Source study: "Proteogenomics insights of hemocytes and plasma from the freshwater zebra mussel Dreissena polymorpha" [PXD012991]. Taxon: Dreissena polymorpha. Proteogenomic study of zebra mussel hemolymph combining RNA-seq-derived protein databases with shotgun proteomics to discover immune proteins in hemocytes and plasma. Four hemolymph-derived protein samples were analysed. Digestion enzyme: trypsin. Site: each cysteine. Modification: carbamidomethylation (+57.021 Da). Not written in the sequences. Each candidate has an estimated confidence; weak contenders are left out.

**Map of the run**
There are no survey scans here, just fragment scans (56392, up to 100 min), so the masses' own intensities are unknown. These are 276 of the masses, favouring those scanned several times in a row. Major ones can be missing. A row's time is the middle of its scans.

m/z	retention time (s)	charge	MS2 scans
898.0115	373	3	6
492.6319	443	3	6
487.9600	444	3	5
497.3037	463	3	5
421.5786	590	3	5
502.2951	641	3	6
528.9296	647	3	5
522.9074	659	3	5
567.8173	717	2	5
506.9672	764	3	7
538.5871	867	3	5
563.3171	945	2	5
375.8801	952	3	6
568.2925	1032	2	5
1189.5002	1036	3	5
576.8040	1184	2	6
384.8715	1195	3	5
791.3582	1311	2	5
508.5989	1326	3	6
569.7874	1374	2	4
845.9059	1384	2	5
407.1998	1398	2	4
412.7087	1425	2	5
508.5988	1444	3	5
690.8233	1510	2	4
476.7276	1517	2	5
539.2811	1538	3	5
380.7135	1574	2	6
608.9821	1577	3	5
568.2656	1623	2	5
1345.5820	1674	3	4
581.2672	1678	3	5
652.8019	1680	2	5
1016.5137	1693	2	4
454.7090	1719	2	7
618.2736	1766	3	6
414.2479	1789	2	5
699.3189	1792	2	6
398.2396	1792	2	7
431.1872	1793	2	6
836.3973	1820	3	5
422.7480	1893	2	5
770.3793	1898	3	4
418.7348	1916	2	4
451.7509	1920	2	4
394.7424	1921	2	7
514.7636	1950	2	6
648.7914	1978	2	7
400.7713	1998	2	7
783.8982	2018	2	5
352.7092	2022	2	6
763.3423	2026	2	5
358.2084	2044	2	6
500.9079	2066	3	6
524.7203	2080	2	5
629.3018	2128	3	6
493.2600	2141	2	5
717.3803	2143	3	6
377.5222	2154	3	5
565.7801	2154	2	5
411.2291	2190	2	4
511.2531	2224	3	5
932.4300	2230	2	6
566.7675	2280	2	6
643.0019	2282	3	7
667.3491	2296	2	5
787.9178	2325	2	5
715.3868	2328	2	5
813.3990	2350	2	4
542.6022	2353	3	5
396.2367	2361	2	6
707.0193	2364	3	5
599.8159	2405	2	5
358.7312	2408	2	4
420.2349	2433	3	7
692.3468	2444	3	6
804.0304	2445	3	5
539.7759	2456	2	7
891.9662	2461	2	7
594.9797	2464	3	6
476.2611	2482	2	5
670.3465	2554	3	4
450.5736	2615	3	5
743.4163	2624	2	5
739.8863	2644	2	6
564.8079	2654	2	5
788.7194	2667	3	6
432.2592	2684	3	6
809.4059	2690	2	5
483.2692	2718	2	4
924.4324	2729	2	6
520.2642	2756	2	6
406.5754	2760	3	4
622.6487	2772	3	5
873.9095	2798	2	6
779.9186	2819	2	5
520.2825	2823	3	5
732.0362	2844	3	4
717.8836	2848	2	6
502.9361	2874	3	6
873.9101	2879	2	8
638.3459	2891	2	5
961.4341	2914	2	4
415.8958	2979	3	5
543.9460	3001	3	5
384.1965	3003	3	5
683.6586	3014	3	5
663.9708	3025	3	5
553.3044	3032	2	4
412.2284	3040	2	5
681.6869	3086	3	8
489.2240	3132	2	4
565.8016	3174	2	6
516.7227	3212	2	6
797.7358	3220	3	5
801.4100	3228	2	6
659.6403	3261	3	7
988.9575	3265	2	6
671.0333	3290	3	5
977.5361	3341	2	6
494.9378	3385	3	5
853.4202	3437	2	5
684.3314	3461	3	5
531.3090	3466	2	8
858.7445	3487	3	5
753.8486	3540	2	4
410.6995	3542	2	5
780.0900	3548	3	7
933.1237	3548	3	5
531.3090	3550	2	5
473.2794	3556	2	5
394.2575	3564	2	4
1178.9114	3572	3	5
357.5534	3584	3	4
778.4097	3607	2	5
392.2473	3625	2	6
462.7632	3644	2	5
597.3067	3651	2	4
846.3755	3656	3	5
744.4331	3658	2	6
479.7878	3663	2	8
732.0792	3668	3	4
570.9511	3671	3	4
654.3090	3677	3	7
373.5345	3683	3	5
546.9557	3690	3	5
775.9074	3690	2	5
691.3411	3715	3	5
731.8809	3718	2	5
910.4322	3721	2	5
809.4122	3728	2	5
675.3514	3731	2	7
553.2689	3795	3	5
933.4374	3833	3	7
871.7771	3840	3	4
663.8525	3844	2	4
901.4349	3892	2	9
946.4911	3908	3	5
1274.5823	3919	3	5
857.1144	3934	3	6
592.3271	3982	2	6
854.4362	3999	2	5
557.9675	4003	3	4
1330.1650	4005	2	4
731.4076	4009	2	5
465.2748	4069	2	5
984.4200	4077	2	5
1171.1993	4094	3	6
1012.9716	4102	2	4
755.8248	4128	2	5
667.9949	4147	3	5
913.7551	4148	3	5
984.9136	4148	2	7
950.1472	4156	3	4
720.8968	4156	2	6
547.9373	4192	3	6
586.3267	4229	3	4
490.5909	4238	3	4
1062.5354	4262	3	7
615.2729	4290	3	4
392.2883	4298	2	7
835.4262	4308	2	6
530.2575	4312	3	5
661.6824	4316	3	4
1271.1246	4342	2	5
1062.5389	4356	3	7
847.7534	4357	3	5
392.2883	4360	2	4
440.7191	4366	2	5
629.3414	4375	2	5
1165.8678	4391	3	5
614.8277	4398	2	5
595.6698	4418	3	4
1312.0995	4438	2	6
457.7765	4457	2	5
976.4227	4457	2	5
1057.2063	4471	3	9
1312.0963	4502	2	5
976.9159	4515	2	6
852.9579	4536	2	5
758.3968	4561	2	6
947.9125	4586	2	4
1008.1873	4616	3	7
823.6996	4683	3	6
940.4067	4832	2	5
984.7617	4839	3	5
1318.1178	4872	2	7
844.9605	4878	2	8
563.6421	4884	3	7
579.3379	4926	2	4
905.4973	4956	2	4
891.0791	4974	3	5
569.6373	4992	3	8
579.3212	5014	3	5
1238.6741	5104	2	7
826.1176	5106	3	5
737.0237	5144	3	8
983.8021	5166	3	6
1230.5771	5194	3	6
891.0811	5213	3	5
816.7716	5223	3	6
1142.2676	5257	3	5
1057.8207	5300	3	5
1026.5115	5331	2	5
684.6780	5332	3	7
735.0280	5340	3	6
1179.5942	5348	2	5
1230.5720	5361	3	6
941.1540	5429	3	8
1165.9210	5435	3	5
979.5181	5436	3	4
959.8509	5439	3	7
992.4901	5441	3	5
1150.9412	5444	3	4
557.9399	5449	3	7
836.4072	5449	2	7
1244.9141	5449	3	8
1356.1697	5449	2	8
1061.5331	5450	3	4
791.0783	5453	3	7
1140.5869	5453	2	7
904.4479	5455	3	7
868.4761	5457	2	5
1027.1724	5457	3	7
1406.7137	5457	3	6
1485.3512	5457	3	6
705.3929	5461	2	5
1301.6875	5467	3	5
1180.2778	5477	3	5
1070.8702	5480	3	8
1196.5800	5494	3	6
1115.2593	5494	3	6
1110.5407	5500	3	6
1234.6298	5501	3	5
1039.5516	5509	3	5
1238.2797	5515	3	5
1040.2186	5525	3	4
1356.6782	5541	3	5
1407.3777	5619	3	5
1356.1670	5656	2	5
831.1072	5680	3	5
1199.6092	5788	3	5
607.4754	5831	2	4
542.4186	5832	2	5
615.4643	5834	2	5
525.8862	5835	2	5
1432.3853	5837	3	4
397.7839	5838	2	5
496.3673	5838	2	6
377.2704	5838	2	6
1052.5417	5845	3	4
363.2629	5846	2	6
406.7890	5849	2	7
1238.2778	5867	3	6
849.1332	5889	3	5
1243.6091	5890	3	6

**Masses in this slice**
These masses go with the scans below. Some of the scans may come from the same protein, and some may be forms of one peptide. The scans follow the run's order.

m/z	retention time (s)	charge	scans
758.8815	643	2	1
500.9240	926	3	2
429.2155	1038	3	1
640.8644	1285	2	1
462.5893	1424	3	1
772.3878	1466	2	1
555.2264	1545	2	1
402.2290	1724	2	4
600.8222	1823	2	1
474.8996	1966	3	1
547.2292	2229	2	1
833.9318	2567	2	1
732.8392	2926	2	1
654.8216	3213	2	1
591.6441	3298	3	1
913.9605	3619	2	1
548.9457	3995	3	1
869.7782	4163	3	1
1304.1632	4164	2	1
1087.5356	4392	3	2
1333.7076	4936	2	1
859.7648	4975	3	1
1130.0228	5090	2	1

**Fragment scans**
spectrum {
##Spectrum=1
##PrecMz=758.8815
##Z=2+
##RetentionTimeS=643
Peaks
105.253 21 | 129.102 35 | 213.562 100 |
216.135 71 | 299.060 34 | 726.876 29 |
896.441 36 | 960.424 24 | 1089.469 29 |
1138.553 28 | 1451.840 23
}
First choice: SKVLESTQGHQM(+15.99)R
Conf.: good
Ions assigned:
- b2, 216.135
- precursor-CH4SO++, 726.876
- y8, 960.424
- y9, 1089.469
- y10-CH4SO, 1138.553

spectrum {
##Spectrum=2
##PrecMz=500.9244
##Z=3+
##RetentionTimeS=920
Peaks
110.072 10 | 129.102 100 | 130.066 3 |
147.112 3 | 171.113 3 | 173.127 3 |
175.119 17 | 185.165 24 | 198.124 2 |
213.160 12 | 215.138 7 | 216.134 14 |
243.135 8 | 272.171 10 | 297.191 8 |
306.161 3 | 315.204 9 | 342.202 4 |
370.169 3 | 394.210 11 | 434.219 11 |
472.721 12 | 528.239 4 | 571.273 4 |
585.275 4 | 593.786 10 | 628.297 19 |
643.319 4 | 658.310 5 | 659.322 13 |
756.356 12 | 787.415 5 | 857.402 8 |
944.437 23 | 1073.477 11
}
Against scan 1, the neutral mass is about 16.00 Da lighter. The peaks in common include scan 1's b2. Moved by the same mass: scan 1's y8 to 944.437, y9 to 1073.477.
First choice: SKVLESTQGHQMR
Conf.: firm
Ions assigned:
- immonium H, 110.072
- y1, 175.119
- internal-VL-CO, 185.165
- b2-H2O, 198.124
- internal-VL, 213.160
- internal-LE-CO, 215.138
- b2, 216.134
- internal-LE, 243.135
- b3-H2O, 297.191
- y2, 306.161
- b3, 315.204
- internal-VLE, 342.202
- y6-NH3++, 370.169
- y3, 434.219
- y8++, 472.721
- y9-H2O++, 528.239
- y4, 571.273
- y10-NH3++, 585.275
- y10++, 593.786
- y5, 628.297
- y11++, 643.319
- y6, 756.356
- y7, 857.402
- y8, 944.437
- y9, 1073.477

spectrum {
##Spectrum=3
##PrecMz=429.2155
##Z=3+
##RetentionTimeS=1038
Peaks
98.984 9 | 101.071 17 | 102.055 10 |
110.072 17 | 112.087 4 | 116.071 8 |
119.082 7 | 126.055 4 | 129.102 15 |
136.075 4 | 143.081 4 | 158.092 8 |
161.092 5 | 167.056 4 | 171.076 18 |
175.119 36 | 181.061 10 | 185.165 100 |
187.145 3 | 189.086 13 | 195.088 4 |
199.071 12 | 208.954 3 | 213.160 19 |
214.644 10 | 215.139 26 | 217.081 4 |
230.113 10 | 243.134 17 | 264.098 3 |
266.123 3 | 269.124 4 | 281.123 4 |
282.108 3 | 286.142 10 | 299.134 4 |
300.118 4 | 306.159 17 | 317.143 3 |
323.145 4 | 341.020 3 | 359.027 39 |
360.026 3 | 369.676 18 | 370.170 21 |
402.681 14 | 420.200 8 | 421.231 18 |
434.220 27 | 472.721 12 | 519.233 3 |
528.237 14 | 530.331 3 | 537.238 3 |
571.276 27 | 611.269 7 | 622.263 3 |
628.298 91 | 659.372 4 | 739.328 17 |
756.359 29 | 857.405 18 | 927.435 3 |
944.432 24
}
Against scan 2, the neutral mass is about 215.13 Da lighter. Shared peaks include scan 2's y2, y3, y4, y5, y6, y7, y8 and y8++.
First choice: VLESTQGHQMR
Conf.: firm
Ions assigned:
- immonium Q, 101.071
- immonium E, 102.055
- immonium H, 110.072
- immonium R-NH3, 112.087
- y1-NH3, 158.092
- internal-ST-CO, 161.092
- internal-ST-H2O, 171.076
- y1, 175.119
- a2, 185.165
- internal-ST, 189.086
- internal-GH, 195.088
- internal-ES-H2O, 199.071
- b2, 213.160
- internal-LE-CO, 215.139
- internal-ES, 217.081
- internal-TQ, 230.113
- internal-LE, 243.134
- internal-HQ, 266.123
- y4++, 286.142
- internal-STQ-H2O, 299.134
- y2, 306.159
- internal-STQ, 317.143
- internal-QGH, 323.145
- y6-NH3++, 370.170
- y7-H2O++, 420.200
- y3, 434.220
- y8++, 472.721
- y9-H2O++, 528.237
- y9++, 537.238
- y4, 571.276
- y5-NH3, 611.269
- y5, 628.298
- y6-NH3, 739.328
- y6, 756.359
- y7, 857.405
- y8, 944.432

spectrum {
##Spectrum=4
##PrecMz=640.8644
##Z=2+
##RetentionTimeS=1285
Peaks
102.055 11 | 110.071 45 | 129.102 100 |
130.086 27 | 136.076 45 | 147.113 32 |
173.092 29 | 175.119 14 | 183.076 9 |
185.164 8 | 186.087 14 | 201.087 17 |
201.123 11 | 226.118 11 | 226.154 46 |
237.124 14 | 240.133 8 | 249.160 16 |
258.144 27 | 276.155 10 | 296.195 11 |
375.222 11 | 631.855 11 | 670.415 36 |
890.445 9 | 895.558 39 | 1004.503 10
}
First choice: EAANPKPVVVEK
Conf.: firm
Ions assigned:
- a1, 102.055
- y1-H2O, 129.102
- y1-NH3, 130.086
- y1, 147.113
- a2, 173.092
- b2-H2O, 183.076
- internal-AN, 186.087
- b2, 201.087
- internal-PK, 226.154
- y2-H2O, 258.144
- y2, 276.155
- internal-PVV, 296.195
- y3, 375.222
- precursor-H2O++, 631.855
- y6, 670.415
- y8, 895.558

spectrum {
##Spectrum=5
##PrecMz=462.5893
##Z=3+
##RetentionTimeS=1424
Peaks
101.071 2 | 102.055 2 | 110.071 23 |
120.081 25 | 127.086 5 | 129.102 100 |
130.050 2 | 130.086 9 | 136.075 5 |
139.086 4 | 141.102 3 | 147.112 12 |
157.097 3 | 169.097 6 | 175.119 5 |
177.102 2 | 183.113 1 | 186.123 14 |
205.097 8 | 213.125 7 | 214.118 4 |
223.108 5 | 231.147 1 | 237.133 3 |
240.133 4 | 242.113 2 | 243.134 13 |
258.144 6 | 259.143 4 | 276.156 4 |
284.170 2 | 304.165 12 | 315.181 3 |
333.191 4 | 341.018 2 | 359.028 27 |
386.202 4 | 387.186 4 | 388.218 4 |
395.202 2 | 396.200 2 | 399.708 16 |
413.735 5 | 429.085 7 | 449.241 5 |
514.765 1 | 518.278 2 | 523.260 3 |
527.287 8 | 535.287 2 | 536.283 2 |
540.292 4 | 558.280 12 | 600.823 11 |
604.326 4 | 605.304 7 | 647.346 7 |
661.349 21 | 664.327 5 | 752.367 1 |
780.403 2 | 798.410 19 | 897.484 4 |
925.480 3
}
First choice: GKFGVVHGSIQEK
Conf.: firm
Ions assigned:
- immonium Q, 101.071
- immonium E, 102.055
- immonium H, 110.071
- immonium F, 120.081
- y1-H2O, 129.102
- y1-NH3, 130.086
- y1, 147.112
- internal-GV, 157.097
- b2-NH3, 169.097
- internal-FG-CO, 177.102
- b2, 186.123
- internal-FG, 205.097
- internal-VH, 237.133
- y2-H2O, 258.144
- y2, 276.156
- internal-FGV, 304.165
- b3-H2O, 315.181
- b3, 333.191
- y3-H2O, 386.202
- y3-NH3, 387.186
- internal-HGSI, 395.202
- y7++, 399.708
- y8++, 449.241
- y10-H2O++, 518.278
- y10++, 527.287
- y11++, 600.823
- y5, 604.326
- y6, 661.349
- y7-H2O, 780.403
- y7, 798.410
- y8, 897.484

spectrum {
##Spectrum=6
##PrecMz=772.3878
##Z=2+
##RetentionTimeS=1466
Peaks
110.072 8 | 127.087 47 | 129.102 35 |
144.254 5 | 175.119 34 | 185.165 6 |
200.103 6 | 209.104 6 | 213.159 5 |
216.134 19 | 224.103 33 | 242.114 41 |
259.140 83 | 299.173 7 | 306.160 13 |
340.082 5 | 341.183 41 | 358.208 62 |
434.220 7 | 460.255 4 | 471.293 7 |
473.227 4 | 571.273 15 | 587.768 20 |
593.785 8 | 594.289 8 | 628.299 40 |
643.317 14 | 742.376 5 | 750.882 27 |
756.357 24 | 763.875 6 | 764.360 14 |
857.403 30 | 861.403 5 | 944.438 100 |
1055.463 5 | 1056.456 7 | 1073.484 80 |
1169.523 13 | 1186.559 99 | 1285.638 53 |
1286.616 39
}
Relative to scan 2, this peptide measures about 43.01 Da heavier. Recurring here: scan 2's y4, y5, y6, y7, y8, y9, y10++ and y11++. Moved by the same mass: that scan's b2 to 259.140, b3 to 358.208.
First choice: SK(+43.01)VLESTQGHQMR
Conf.: good
Lower-ranked matches: (+43.01)-SKVLESTQGHQMR (speculative)
Positional isomers that this scan does not fully resolve.
Ions assigned for the leading candidate:
- immonium H, 110.072
- y1, 175.119
- internal-VL-CO, 185.165
- internal-VL, 213.159
- b2-NH3, 242.114
- b2, 259.140
- y2, 306.160
- b3-NH3, 341.183
- b3, 358.208
- y3, 434.220
- b4, 471.293
- y4, 571.273
- y10++, 593.785
- y10++ M+1, 594.289
- y5, 628.299
- y11++, 643.317
- y6, 756.357
- precursor-NH3++, 763.875
- y7, 857.403
- y8, 944.438
- y9-H2O, 1055.463
- y9-NH3, 1056.456
- y9, 1073.484
- y10, 1186.559
- y11, 1285.638

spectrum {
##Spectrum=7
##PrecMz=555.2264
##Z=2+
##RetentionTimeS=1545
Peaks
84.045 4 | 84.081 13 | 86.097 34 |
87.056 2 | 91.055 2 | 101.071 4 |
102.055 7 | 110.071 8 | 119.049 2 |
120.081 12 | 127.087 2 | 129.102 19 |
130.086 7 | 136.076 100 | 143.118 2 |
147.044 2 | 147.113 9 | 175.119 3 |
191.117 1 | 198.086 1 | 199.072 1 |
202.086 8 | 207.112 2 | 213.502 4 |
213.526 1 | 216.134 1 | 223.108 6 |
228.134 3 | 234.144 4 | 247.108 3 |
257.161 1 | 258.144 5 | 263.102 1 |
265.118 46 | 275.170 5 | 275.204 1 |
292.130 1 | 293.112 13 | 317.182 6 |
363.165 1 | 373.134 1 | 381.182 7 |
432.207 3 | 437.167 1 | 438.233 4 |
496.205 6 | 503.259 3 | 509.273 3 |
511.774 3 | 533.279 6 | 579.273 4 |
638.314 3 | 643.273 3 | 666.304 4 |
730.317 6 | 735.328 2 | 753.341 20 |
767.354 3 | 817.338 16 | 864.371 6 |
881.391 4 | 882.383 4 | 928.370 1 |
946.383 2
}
First choice: YESSFDM(+15.99)SK
Conf.: firm
Ions assigned:
- immonium E-H2O, 84.045
- immonium K-NH3, 84.081
- immonium E, 102.055
- immonium F, 120.081
- y1-H2O, 129.102
- y1-NH3, 130.086
- immonium Y, 136.076
- y1, 147.113
- y2-H2O, 216.134
- y2, 234.144
- internal-FD, 263.102
- a2, 265.118
- b2, 293.112
- y3-CH4SO, 317.182
- y3-H2O, 363.165
- y3, 381.182
- y4-CH4SO, 432.207
- internal-SSFD, 437.167
- y4, 496.205
- y5-CH4SO, 579.273
- y5, 643.273
- y6-CH4SO, 666.304
- y6, 730.317
- y7-CH4SO, 753.341
- y7, 817.338
- y8-CH4SO, 882.383
- y8-H2O, 928.370
- y8, 946.383

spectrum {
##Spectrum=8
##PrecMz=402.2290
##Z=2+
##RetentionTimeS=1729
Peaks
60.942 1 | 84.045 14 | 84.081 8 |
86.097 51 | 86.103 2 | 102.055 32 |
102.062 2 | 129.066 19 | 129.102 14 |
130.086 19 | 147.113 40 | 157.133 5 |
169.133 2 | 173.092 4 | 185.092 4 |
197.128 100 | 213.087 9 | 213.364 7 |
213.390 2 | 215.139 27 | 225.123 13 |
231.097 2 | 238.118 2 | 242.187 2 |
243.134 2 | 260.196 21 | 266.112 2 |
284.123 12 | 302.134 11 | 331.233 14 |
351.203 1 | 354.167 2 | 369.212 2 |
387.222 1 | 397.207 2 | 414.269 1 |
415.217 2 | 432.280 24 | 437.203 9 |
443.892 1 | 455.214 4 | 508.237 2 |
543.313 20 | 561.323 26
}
First choice: EIETAIK
Conf.: good
Ions assigned:
- immonium E-H2O, 84.045
- immonium K-NH3, 84.081
- immonium L/I, 86.097
- a1, 102.055
- y1-H2O, 129.102
- y1-NH3, 130.086
- y1, 147.113
- internal-TA, 173.092
- internal-ET-H2O, 213.087
- a2, 215.139
- b2-H2O, 225.123
- internal-ET, 231.097
- y2-H2O, 242.187
- b2, 243.134
- y2, 260.196
- internal-ETA-H2O, 284.123
- internal-ETA, 302.134
- y3, 331.233
- b3-H2O, 354.167
- y4-H2O, 414.269
- internal-IETA, 415.217
- y4, 432.280
- b4-H2O, 455.214
- y5-H2O, 543.313
- y5, 561.323

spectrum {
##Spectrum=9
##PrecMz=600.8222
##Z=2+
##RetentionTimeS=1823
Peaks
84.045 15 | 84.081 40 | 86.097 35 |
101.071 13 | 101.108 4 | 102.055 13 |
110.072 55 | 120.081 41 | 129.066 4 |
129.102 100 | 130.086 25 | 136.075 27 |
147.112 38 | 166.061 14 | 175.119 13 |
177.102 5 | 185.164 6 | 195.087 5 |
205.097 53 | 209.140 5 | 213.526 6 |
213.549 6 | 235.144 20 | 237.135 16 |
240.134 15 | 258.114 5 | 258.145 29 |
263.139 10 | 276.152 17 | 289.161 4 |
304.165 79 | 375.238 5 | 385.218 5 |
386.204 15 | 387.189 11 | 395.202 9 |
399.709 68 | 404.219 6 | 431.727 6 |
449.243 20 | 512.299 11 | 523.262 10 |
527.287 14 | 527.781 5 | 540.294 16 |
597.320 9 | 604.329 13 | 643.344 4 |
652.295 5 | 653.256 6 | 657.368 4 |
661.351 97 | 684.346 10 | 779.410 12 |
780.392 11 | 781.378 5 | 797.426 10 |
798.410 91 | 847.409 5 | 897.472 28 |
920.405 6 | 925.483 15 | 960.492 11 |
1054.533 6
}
Compared with scan 5, the neutral mass is about 185.12 Da lighter. Recurring here: scan 5's y2, y5, y6, y7, y7++, y8, y8++ and y10++.
First choice: FGVVHGSIQEK
Conf.: firm
Ions assigned:
- immonium E-H2O, 84.045
- immonium K-NH3, 84.081
- immonium L/I, 86.097
- immonium Q, 101.071
- immonium K, 101.108
- immonium E, 102.055
- immonium H, 110.072
- immonium F, 120.081
- y1-H2O, 129.102
- y1-NH3, 130.086
- y1, 147.112
- a2, 177.102
- internal-HG, 195.087
- b2, 205.097
- internal-VH-CO, 209.140
- internal-VH, 237.135
- y2-H2O, 258.145
- y2, 276.152
- b3, 304.165
- b4-H2O, 385.218
- y3-H2O, 386.204
- y3-NH3, 387.189
- internal-HGSI, 395.202
- y7++, 399.709
- y3, 404.219
- y8++, 449.243
- a5, 512.299
- y10++, 527.287
- b5, 540.294
- b6, 597.320
- y5, 604.329
- y6-H2O, 643.344
- y6, 661.351
- b7, 684.346
- b8-H2O, 779.410
- y7-H2O, 780.392
- y7-NH3, 781.378
- b8, 797.426
- y7, 798.410
- y8, 897.472
- b9, 925.483
- b10, 1054.533

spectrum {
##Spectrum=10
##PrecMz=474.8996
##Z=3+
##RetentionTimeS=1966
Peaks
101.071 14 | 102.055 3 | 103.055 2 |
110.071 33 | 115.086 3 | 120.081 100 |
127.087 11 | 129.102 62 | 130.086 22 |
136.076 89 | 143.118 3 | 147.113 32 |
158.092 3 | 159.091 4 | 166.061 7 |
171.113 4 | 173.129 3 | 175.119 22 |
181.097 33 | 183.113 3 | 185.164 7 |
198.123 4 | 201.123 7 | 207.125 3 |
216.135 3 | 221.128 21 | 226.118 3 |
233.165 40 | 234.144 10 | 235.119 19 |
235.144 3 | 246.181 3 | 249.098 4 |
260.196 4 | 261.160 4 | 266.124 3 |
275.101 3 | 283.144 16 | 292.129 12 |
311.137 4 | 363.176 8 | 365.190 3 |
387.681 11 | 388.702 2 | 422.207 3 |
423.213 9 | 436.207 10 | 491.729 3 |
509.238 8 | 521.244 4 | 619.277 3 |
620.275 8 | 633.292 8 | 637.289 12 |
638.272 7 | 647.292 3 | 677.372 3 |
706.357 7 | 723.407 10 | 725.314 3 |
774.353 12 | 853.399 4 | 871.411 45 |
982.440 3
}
First choice: LFYQPHQSGMSK
Conf.: firm
Ions assigned:
- immonium Q, 101.071
- immonium H, 110.071
- immonium F, 120.081
- y1-H2O, 129.102
- y1-NH3, 130.086
- immonium Y, 136.076
- y1, 147.113
- internal-QP-CO, 198.123
- internal-PH-CO, 207.125
- y2-H2O, 216.135
- internal-QP, 226.118
- a2, 233.165
- y2, 234.144
- internal-PH, 235.119
- b2, 261.160
- internal-HQ, 266.124
- internal-FY-CO, 283.144
- internal-YQ, 292.129
- internal-FY, 311.137
- internal-QPH, 363.176
- y7++, 387.681
- y4, 422.207
- y8++, 436.207
- y9-NH3++, 491.729
- y5, 509.238
- b9-NH3++, 521.244
- y6-NH3, 620.275
- internal-PHQSGM, 638.272
- y7, 774.353
- y8-H2O, 853.399
- y8, 871.411
- y9-NH3, 982.440

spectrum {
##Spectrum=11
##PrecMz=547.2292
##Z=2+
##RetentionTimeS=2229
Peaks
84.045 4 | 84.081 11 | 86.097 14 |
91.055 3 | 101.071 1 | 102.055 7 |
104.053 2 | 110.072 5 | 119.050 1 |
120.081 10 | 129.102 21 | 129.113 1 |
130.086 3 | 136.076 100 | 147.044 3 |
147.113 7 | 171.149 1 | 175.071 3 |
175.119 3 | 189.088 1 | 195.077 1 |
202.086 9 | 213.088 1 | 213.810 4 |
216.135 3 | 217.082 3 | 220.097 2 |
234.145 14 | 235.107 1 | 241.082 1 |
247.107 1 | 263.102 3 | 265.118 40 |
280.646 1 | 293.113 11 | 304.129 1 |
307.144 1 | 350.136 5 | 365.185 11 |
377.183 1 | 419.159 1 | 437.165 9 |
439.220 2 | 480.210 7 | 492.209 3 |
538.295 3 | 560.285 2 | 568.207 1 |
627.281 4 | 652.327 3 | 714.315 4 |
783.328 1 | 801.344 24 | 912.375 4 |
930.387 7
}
Against scan 7, the neutral mass is about 15.99 Da lighter. The peaks in common include that scan's b2, y1 and y2. Shifted by that mass: scan 7's y3 to 365.185, y4 to 480.210, y5 to 627.281, y6 to 714.315, y7 to 801.344.
First choice: YESSFDMSK
Conf.: firm
Ions assigned:
- immonium E-H2O, 84.045
- immonium K-NH3, 84.081
- immonium E, 102.055
- immonium M, 104.053
- immonium F, 120.081
- y1-H2O, 129.102
- y1-NH3, 130.086
- immonium Y, 136.076
- y1, 147.113
- internal-SS, 175.071
- internal-ES-CO, 189.088
- y2-H2O, 216.135
- internal-ES, 217.082
- y2, 234.145
- internal-SF, 235.107
- internal-FD, 263.102
- a2, 265.118
- b2, 293.113
- internal-SFD, 350.136
- y3, 365.185
- internal-SSFD, 437.165
- y4, 480.210
- y5, 627.281
- y6, 714.315
- y7-H2O, 783.328
- y7, 801.344
- y8-H2O, 912.375
- y8, 930.387

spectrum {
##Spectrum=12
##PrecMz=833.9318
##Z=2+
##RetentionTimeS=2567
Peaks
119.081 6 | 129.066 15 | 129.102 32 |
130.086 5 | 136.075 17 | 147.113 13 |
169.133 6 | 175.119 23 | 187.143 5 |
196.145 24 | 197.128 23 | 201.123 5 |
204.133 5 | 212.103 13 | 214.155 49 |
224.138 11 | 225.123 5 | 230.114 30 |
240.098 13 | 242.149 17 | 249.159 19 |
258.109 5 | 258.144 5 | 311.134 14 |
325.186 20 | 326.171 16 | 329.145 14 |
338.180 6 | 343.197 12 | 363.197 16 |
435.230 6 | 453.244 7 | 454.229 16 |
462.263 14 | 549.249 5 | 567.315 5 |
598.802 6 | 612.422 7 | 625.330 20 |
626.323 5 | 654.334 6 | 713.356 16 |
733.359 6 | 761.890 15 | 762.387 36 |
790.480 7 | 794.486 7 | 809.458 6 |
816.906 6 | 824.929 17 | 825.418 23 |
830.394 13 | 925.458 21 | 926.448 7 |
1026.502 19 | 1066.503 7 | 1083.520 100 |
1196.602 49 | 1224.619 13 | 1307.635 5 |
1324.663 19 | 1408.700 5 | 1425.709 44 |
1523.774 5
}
First choice: ALGTQLYK(+43.01)EQGPYR
Conf.: speculative
Lower-ranked matches: ALGTQYLK(+43.01)EQGPYR (speculative)
Two adjacent residues could be the other way round.
Ions assigned for the leading candidate:
- immonium Y, 136.075
- y1, 175.119
- internal-TQ-H2O, 212.103
- a3, 214.155
- b3-H2O, 224.138
- internal-TQ, 230.114
- internal-EQ-H2O, 240.098
- b3, 242.149
- internal-EQ, 258.109
- b4-H2O, 325.186
- y2, 338.180
- b4, 343.197
- y3, 435.230
- b5-H2O, 453.244
- b5-NH3, 454.229
- b6-NH3, 567.315
- y9++, 598.802
- y11++, 713.356
- y12-NH3++, 733.359
- precursor-H2O++, 824.929
- precursor-NH3++, 825.418
- y8-NH3, 1066.503
- y8, 1083.520
- y9, 1196.602
- y10-NH3, 1307.635
- y10, 1324.663
- y11, 1425.709

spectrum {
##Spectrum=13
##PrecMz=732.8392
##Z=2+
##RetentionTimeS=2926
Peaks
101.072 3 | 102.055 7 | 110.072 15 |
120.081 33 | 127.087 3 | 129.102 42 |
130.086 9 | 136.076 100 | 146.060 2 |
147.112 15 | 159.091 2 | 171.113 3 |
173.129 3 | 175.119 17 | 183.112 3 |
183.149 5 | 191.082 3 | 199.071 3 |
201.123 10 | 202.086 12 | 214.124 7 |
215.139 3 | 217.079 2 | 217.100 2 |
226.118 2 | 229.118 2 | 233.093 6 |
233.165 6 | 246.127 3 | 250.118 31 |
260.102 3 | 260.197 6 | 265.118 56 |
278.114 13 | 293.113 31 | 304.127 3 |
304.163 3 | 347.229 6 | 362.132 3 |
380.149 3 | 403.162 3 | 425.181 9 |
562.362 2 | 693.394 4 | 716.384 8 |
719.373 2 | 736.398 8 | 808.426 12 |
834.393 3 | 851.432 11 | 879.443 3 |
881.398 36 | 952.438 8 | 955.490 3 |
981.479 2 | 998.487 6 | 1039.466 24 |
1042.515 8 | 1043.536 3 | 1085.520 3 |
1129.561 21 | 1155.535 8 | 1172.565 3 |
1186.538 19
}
Relative to scan 11, the neutral mass is about 371.22 Da heavier. Recurring here: that scan's b2 and y1. Moved by the same mass: scan 11's y3 to 736.398 (y6 here), y4 to 851.432 (y7 here), y5 to 998.487 (y8 here), y6 to 1085.520 (y9 here), y7 to 1172.565 (y10 here).
First choice: YESSFDMSK(+43.01)TVK
Conf.: fair
Ions assigned:
- immonium E, 102.055
- immonium F, 120.081
- y1-H2O, 129.102
- y1-NH3, 130.086
- immonium Y, 136.076
- y1, 147.112
- internal-TV-CO, 173.129
- internal-TV-H2O, 183.112
- internal-ES-H2O, 199.071
- internal-TV, 201.123
- internal-ES, 217.079
- a2, 265.118
- b2, 293.113
- y3, 347.229
- b3-H2O, 362.132
- b3, 380.149
- y6-NH3, 719.373
- y6, 736.398
- y7-NH3, 834.393
- y7, 851.432
- y8-NH3, 981.479
- y8, 998.487
- y9, 1085.520
- y10-NH3, 1155.535
- y10, 1172.565

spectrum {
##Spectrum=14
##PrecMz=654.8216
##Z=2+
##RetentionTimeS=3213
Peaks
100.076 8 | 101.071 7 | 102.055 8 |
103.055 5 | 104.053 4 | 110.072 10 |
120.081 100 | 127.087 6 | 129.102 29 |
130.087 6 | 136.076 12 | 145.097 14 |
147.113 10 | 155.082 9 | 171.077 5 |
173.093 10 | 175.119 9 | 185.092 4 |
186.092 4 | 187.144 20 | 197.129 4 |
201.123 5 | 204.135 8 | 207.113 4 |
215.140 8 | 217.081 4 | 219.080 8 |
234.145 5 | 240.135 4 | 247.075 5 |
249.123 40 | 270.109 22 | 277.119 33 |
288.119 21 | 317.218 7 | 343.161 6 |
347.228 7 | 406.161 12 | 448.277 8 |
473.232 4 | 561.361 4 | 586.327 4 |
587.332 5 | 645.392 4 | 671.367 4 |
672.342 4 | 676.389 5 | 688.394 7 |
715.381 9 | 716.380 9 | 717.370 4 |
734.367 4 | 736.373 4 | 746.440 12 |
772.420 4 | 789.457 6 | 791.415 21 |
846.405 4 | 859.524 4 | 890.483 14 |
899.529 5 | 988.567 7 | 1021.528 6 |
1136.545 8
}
First choice: ATDMVDDITTVK
Conf.: firm
Ions assigned:
- immonium M, 104.053
- y1-H2O, 129.102
- y1-NH3, 130.087
- a2, 145.097
- y1, 147.113
- b2-H2O, 155.082
- b2, 173.093
- b3-H2O, 270.109
- b3, 288.119
- y3, 347.228
- y4, 448.277
- y5, 561.361
- y6, 676.389
- y7, 791.415
- y8, 890.483
- y9, 1021.528
- y10, 1136.545

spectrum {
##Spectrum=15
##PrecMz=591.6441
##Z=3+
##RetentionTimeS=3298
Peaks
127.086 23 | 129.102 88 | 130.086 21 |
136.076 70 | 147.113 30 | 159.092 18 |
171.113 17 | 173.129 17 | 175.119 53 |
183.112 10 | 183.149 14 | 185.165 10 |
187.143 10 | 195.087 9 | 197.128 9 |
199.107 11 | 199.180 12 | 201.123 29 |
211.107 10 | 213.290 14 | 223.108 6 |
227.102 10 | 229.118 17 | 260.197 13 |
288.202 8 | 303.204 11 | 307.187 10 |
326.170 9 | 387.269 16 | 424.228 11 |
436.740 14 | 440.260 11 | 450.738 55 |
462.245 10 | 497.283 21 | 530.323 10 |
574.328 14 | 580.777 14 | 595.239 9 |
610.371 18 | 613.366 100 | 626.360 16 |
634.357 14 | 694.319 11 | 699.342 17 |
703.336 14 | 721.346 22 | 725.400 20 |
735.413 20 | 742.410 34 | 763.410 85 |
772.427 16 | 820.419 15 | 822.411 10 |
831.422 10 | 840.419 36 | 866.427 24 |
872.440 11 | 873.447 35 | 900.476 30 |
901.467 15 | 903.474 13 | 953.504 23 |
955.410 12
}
First choice: KNIDYSVLDDIGHGVK
Conf.: firm
Ions assigned:
- y1-H2O, 129.102
- y1-NH3, 130.086
- immonium Y, 136.076
- y1, 147.113
- y3, 303.204
- y4, 440.260
- y5, 497.283
- y6, 610.371
- b6-H2O, 703.336
- b6, 721.346
- y7, 725.400
- b7, 820.419
- y8-H2O, 822.411
- y8, 840.419
- y9, 953.504

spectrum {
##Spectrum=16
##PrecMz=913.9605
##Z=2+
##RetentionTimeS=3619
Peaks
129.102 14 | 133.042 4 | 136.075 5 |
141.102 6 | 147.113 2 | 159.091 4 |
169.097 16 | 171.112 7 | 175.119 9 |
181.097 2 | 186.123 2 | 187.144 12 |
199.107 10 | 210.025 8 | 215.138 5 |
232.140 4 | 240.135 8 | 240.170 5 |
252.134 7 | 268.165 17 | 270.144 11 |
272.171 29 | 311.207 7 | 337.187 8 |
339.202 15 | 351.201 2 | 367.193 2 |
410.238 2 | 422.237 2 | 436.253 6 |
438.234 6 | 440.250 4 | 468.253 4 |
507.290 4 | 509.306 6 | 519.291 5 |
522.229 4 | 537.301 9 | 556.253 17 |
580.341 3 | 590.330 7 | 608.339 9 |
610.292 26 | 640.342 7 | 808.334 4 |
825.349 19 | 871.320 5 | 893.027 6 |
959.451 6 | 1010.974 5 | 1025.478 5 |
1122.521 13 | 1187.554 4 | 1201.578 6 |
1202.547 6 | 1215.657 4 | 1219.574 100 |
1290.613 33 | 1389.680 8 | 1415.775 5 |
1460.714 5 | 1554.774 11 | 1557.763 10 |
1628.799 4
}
First choice: TPAPAVAPPTVPGDYMSR
Conf.: firm
Ions assigned:
- immonium Y, 136.075
- internal-PA-CO, 141.102
- internal-PA, 169.097
- a2, 171.112
- y1, 175.119
- b2-H2O, 181.097
- b2, 199.107
- internal-APA, 240.135
- b3-H2O, 252.134
- internal-PAV, 268.165
- b3, 270.144
- internal-PAPA, 337.187
- a4, 339.202
- b4, 367.193
- a5, 410.238
- internal-PAPAV, 436.253
- b5, 438.234
- internal-PAPAVA, 507.290
- a6, 509.306
- b6-H2O, 519.291
- b6, 537.301
- y4, 556.253
- a7, 580.341
- b7-H2O, 590.330
- b7, 608.339
- y11++, 610.292
- y7-NH3, 808.334
- y7, 825.349
- y9, 1025.478
- y10, 1122.521
- y11-NH3, 1202.547
- y11, 1219.574
- y12, 1290.613
- y13, 1389.680
- y14, 1460.714
- y15, 1557.763
- y16, 1628.799

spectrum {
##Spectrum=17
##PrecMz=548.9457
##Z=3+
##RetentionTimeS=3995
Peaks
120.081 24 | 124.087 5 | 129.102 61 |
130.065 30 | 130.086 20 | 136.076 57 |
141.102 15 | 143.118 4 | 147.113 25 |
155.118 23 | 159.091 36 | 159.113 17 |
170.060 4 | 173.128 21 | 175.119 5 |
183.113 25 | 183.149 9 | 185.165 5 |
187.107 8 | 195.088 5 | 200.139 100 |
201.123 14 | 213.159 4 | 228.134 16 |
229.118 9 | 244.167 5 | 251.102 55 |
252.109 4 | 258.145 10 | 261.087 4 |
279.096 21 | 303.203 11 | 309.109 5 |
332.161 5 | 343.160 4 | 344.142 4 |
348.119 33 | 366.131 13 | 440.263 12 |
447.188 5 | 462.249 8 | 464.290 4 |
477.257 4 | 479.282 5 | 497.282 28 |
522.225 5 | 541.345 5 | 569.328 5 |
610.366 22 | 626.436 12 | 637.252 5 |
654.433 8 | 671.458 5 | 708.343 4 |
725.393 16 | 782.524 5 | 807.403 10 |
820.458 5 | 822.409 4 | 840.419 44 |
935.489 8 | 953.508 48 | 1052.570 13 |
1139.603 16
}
Against scan 15, the neutral mass is about 128.10 Da lighter. Recurring here: that scan's y1, y3, y4, y5, y6, y7, y8 and y9.
First choice: NIDYSVLDDIGHGVK
Conf.: firm
Ions assigned:
- y1-H2O, 129.102
- y1-NH3, 130.086
- immonium Y, 136.076
- y1, 147.113
- internal-SV-CO, 159.113
- internal-VL-CO, 185.165
- internal-SV, 187.107
- internal-GH, 195.088
- a2, 200.139
- internal-ID-CO, 201.123
- internal-VL, 213.159
- b2, 228.134
- internal-ID, 229.118
- internal-YS, 251.102
- internal-GHG, 252.109
- internal-DY, 279.096
- y3, 303.203
- b3, 343.160
- internal-LDD, 344.142
- internal-DYS-H2O, 348.119
- internal-DYS, 366.131
- y4, 440.263
- y9++, 477.257
- y5, 497.282
- y6, 610.366
- y7, 725.393
- y8-H2O, 822.409
- y8, 840.419
- y9-H2O, 935.489
- y9, 953.508
- y10, 1052.570
- y11, 1139.603

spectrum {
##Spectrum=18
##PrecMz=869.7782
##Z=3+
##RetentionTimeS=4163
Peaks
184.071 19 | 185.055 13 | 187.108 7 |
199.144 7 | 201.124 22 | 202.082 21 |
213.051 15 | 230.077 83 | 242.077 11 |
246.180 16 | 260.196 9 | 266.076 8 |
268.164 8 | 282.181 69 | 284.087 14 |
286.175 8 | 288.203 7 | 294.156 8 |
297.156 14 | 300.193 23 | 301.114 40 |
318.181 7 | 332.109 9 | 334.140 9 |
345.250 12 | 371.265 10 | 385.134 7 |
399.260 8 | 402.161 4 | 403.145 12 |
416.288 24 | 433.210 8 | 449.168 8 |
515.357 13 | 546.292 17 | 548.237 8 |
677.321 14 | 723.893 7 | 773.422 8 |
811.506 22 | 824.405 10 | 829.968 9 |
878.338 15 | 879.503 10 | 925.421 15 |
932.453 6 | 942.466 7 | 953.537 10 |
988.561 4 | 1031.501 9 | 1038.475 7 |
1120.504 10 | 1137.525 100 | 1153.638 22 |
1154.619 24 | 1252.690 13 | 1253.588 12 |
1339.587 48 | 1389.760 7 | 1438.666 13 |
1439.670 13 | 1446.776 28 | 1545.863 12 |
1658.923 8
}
First choice: NDATDDAFVIVGHVNNNPAQVAVVK
Conf.: firm
Ions assigned:
- a2, 202.082
- b2-NH3, 213.051
- b2, 230.077
- y2, 246.180
- b3-NH3, 284.087
- internal-VGH, 294.156
- internal-PAQ, 297.156
- b3, 301.114
- internal-AFV, 318.181
- internal-TDD, 332.109
- internal-DAF, 334.140
- y3, 345.250
- b4-NH3, 385.134
- y4-NH3, 399.260
- b4, 402.161
- internal-DATD, 403.145
- y4, 416.288
- internal-DAFV, 433.210
- internal-DDAF, 449.168
- y5, 515.357
- y14++, 723.893
- y15++, 773.422
- y8, 811.506
- y16++, 829.968
- y17++, 879.503
- y19++, 988.561
- b20-NH3++, 1038.475
- y11, 1153.638
- y12, 1252.690
- y13, 1389.760
- y14, 1446.776
- y15, 1545.863
- y16, 1658.923

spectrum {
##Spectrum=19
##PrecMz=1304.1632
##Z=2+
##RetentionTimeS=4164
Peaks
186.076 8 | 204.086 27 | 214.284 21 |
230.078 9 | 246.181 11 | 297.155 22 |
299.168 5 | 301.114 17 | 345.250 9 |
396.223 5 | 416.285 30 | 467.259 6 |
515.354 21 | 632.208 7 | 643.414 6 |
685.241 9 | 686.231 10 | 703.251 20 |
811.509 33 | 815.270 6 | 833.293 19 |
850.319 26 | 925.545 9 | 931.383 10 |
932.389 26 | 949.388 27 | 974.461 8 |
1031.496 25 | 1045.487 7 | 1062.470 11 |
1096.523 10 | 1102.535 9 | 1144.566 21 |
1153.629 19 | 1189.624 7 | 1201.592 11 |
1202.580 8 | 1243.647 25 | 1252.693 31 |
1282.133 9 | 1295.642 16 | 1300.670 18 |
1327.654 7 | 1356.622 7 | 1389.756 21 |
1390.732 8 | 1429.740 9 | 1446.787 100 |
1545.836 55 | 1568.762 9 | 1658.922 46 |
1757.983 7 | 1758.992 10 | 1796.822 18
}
Same neutral mass as scan 18, at another charge and at about the same time. Shared peaks include that scan's y5, y8, y11, y12, y13, y14, y15 and y16.
First choice: NDATDDAFVIVGHVNNNPAQVAVVK
Conf.: firm
Ions assigned:
- b2, 230.078
- y2, 246.181
- internal-PAQ, 297.155
- internal-AQV, 299.168
- b3, 301.114
- y3, 345.250
- internal-PAQV, 396.223
- y4, 416.285
- internal-PAQVA, 467.259
- y5, 515.354
- b6, 632.208
- y6, 643.414
- b7-H2O, 685.241
- b7-NH3, 686.231
- b7, 703.251
- y8, 811.509
- b8-NH3, 833.293
- b8, 850.319
- y9, 925.545
- b9-H2O, 931.383
- b9, 949.388
- b10, 1062.470
- b21++, 1096.523
- y11, 1153.629
- y23++, 1189.624
- y12, 1252.693
- precursor-NH3++, 1295.642
- y13, 1389.756
- y14-NH3, 1429.740
- y14, 1446.787
- y15, 1545.836
- y16, 1658.922
- y17, 1757.983
- y17 M+1, 1758.992
- b17, 1796.822

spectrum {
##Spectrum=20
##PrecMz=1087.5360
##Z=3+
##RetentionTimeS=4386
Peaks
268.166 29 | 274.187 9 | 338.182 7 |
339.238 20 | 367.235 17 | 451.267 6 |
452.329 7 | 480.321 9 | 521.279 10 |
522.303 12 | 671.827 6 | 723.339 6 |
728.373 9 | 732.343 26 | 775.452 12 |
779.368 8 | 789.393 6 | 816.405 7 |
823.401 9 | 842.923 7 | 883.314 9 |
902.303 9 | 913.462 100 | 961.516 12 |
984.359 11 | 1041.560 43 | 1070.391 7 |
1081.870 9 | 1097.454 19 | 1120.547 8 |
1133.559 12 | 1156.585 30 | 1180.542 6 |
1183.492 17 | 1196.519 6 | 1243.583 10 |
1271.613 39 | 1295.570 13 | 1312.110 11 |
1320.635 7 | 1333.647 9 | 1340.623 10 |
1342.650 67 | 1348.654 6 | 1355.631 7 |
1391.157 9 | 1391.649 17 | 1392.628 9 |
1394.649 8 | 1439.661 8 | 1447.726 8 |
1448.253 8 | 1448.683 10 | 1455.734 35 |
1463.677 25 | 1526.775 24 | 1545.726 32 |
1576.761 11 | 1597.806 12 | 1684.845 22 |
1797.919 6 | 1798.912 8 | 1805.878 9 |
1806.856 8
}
First choice: GPLVLTGHGEGDSQDISAALADDKPMYALYR
Conf.: firm
Ions assigned:
- b3, 268.166
- y2, 338.182
- a4, 339.238
- b4, 367.235
- y3, 451.267
- b5, 480.321
- y8++, 521.279
- y4, 522.303
- y11++, 671.827
- b15-H2O++, 723.339
- y12++, 728.373
- b15++, 732.343
- b8, 775.452
- y6, 816.405
- b17-H2O++, 823.401
- y15++, 842.923
- y7, 913.462
- b10, 961.516
- y8, 1041.560
- precursor-NH3+++, 1081.870
- b12, 1133.559
- y9, 1156.585
- y23++, 1243.583
- y10, 1271.613
- y24++, 1312.110
- y25++, 1340.623
- y11, 1342.650
- b14, 1348.654
- y26++, 1391.157
- y26++ M+1, 1391.649
- y12, 1455.734
- b15, 1463.677
- y13, 1526.775
- b16, 1576.761
- y14, 1597.806
- y15, 1684.845
- y16, 1797.919
- y16 M+1, 1798.912
- b19, 1805.878

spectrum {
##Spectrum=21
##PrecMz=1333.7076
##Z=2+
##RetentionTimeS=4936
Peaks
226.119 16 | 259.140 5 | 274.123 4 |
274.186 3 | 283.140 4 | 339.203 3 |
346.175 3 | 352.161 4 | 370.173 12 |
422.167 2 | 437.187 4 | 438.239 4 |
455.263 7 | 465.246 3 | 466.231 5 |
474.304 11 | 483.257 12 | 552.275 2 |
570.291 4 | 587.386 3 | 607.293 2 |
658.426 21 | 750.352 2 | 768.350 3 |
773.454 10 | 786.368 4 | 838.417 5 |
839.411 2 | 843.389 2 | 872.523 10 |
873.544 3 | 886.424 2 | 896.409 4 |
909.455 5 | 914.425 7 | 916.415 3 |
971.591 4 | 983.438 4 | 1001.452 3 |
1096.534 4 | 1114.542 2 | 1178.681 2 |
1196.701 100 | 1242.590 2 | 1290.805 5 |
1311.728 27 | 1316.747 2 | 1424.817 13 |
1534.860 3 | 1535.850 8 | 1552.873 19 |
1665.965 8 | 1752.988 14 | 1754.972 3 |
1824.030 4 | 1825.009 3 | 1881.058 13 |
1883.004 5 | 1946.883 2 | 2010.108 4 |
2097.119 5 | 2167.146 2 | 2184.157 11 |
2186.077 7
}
First choice: SGPQISSEGASIQIDPQVVDAISLVR
Conf.: firm
Ions assigned:
- internal-PQ, 226.119
- y2, 274.186
- internal-GPQ, 283.140
- internal-PQI, 339.203
- b4-H2O, 352.161
- b4, 370.173
- a5, 455.263
- b5-H2O, 465.246
- b5-NH3, 466.231
- y4, 474.304
- b5, 483.257
- b6-H2O, 552.275
- b6, 570.291
- y5, 587.386
- y6, 658.426
- b8-H2O, 768.350
- y7, 773.454
- b8, 786.368
- b9, 843.389
- y8, 872.523
- a10, 886.424
- b10-H2O, 896.409
- b10, 914.425
- y9, 971.591
- b11-H2O, 983.438
- b11, 1001.452
- b12-H2O, 1096.534
- b12, 1114.542
- y11-H2O, 1178.681
- y11, 1196.701
- b13, 1242.590
- y12, 1311.728
- y13, 1424.817
- y14-H2O, 1534.860
- y14-NH3, 1535.850
- y14, 1552.873
- y15, 1665.965
- y16, 1752.988
- y17, 1824.030
- y18, 1881.058
- y19, 2010.108
- y20, 2097.119
- y21-NH3, 2167.146
- y21, 2184.157

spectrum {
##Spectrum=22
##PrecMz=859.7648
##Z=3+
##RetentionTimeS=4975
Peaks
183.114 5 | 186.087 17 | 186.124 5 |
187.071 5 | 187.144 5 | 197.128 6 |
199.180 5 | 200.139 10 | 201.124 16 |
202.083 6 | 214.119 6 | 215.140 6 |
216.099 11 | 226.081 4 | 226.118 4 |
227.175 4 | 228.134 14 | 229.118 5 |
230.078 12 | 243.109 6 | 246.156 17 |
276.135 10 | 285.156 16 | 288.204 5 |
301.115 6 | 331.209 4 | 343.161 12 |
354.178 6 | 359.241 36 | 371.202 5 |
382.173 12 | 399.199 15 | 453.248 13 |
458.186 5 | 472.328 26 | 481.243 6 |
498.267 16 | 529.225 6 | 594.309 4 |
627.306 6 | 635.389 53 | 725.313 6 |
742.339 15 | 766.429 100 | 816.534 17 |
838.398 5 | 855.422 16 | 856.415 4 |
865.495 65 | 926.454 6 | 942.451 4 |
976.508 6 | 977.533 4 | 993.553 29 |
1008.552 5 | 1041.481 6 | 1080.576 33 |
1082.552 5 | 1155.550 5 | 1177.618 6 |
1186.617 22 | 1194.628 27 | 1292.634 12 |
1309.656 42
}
First choice: VGQNVEDIADNLDNSQVMYILAR
Conf.: good
Ions assigned:
- internal-GQ, 186.087
- internal-NV-CO, 186.124
- internal-AD, 187.071
- internal-IL-CO, 199.180
- internal-NL-CO, 200.139
- internal-VE-CO, 201.124
- internal-NS, 202.083
- internal-NV, 214.119
- internal-SQ, 216.099
- internal-IL, 227.175
- internal-NL, 228.134
- internal-VE, 229.118
- internal-DN, 230.078
- internal-QN, 243.109
- y2, 246.156
- b3, 285.156
- internal-ADN, 301.115
- internal-NVE, 343.161
- y3, 359.241
- a4, 371.202
- b4-NH3, 382.173
- b4, 399.199
- internal-NVED, 458.186
- y4, 472.328
- b5-NH3, 481.243
- b5, 498.267
- b6, 627.306
- y5, 635.389
- b7-NH3, 725.313
- b7, 742.339
- y6, 766.429
- b8-NH3, 838.398
- b8, 855.422
- y7, 865.495
- b9, 926.454
- y8, 993.553
- b10, 1041.481
- y9, 1080.576
- y10, 1194.628
- y11-NH3, 1292.634
- y11, 1309.656

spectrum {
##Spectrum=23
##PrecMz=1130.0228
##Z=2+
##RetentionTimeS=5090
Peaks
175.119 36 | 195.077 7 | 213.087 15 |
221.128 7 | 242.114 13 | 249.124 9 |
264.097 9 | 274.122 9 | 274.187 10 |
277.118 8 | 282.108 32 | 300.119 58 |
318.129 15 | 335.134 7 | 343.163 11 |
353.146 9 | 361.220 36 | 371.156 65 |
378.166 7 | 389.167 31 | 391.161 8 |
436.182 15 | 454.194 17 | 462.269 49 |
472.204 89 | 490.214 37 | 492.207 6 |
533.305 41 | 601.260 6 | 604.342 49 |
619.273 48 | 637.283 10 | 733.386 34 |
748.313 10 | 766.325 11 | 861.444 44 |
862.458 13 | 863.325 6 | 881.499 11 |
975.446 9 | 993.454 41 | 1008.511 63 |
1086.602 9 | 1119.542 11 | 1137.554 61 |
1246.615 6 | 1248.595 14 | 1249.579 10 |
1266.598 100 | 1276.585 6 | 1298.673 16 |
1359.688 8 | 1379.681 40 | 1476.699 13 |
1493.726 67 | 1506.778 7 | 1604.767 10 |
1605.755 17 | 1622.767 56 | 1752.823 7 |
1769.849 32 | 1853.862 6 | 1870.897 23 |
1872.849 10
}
First choice: (+42.01)-STSATFENLEEFQEAATSVR
Conf.: firm
Ions assigned:
- y1, 175.119
- b2-H2O, 213.087
- internal-TF-CO, 221.128
- internal-TF, 249.124
- y2, 274.187
- internal-FE, 277.118
- b3-H2O, 300.119
- b3, 318.129
- y3, 361.220
- b4-H2O, 371.156
- internal-TFE, 378.166
- b4, 389.167
- internal-FEN, 391.161
- y4, 462.269
- b5-H2O, 472.204
- b5, 490.214
- internal-TFEN, 492.207
- y5, 533.305
- y6, 604.342
- b6-H2O, 619.273
- b6, 637.283
- y7, 733.386
- b7-H2O, 748.313
- b7, 766.325
- y8, 861.444
- b9-H2O, 975.446
- b9, 993.454
- y9, 1008.511
- y10-H2O, 1119.542
- y10, 1137.554
- y11-H2O, 1248.595
- y11-NH3, 1249.579
- y11, 1266.598
- y12, 1379.681
- y13-NH3, 1476.699
- y13, 1493.726
- y14-H2O, 1604.767
- y14-NH3, 1605.755
- y14, 1622.767
- y15-NH3, 1752.823
- y15, 1769.849
- y16-NH3, 1853.862
- y16, 1870.897

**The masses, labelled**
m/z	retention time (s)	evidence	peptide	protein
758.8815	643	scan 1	SKVLESTQGHQM(+15.99)R	Coactosin-like protein (A0A9D4J1C8)
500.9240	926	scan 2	SKVLESTQGHQMR	Coactosin-like protein (A0A9D4J1C8)
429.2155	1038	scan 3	VLESTQGHQMR	Coactosin-like protein (A0A9D4J1C8)
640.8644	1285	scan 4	EAANPKPVVVEK	Ubiquitin-like modifier-activating enzyme 5 (A0A9D4DKB6)
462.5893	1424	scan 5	GKFGVVHGSIQEK	Coactosin-like protein (A0A9D4J1C8)
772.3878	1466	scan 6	SK(+43.01)VLESTQGHQMR (site uncertain)	Coactosin-like protein (A0A9D4J1C8)
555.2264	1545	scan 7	YESSFDM(+15.99)SK	Coactosin-like protein (A0A9D4J1C8)
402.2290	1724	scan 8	EIETAIK	-
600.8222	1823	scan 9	FGVVHGSIQEK	Coactosin-like protein (A0A9D4J1C8)
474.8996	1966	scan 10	LFYQPHQSGMSK	Ubiquitin-like modifier-activating enzyme 5 (A0A9D4DKB6)
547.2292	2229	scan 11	YESSFDMSK	Coactosin-like protein (A0A9D4J1C8)
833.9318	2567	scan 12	ALGTQLYK(+43.01)EQGPYR (only a guess)	-
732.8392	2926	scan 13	YESSFDMSK(+43.01)TVK (uncertain)	Coactosin-like protein (A0A9D4J1C8), if the peptide is right
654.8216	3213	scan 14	ATDMVDDITTVK	Coactosin-like protein (A0A9D4J1C8)
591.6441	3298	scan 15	KNIDYSVLDDIGHGVK	t-SNARE coiled-coil homology domain-containing protein (A0A9D3YU16)
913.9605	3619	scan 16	TPAPAVAPPTVPGDYMSR	t-SNARE coiled-coil homology domain-containing protein (A0A9D3YU16)
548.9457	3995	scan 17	NIDYSVLDDIGHGVK	t-SNARE coiled-coil homology domain-containing protein (A0A9D3YU16)
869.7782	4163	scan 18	NDATDDAFVIVGHVNNNPAQVAVVK	Coactosin-like protein (A0A9D4J1C8)
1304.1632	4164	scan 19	NDATDDAFVIVGHVNNNPAQVAVVK	Coactosin-like protein (A0A9D4J1C8)
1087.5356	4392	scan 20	GPLVLTGHGEGDSQDISAALADDKPMYALYR	Coactosin-like protein (A0A9D4J1C8)
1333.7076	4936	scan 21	SGPQISSEGASIQIDPQVVDAISLVR	Coactosin-like protein (A0A9D4J1C8)
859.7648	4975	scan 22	VGQNVEDIADNLDNSQVMYILAR	Coactosin-like protein (A0A9D4J1C8)
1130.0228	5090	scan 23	(+42.01)-STSATFENLEEFQEAATSVR	Coactosin-like protein (A0A9D4J1C8)

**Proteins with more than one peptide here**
- Scans 1, 2, 3, 5, 6, 7, 9, 11, 14, 18, 19, 20, 21, 22 and 23: 11 peptides of Coactosin-like protein (DPMN_149713, A0A9D4J1C8). These scans cover residues 2-78, 98-110, 143-155, 171-196 and 216-258 of its 323 residues. Scan 13 may belong here too.
- Scans 4 and 10: 2 peptides of Ubiquitin-like modifier-activating enzyme 5 (DPMN_185405, A0A9D4DKB6). These scans cover residues 109-120 and 312-323 of its 398 residues.
- Scans 15, 16 and 17: 3 peptides of t-SNARE coiled-coil homology domain-containing protein (DPMN_079587, A0A9D3YU16). These scans cover residues 143-158 and 231-248 of its 357 residues.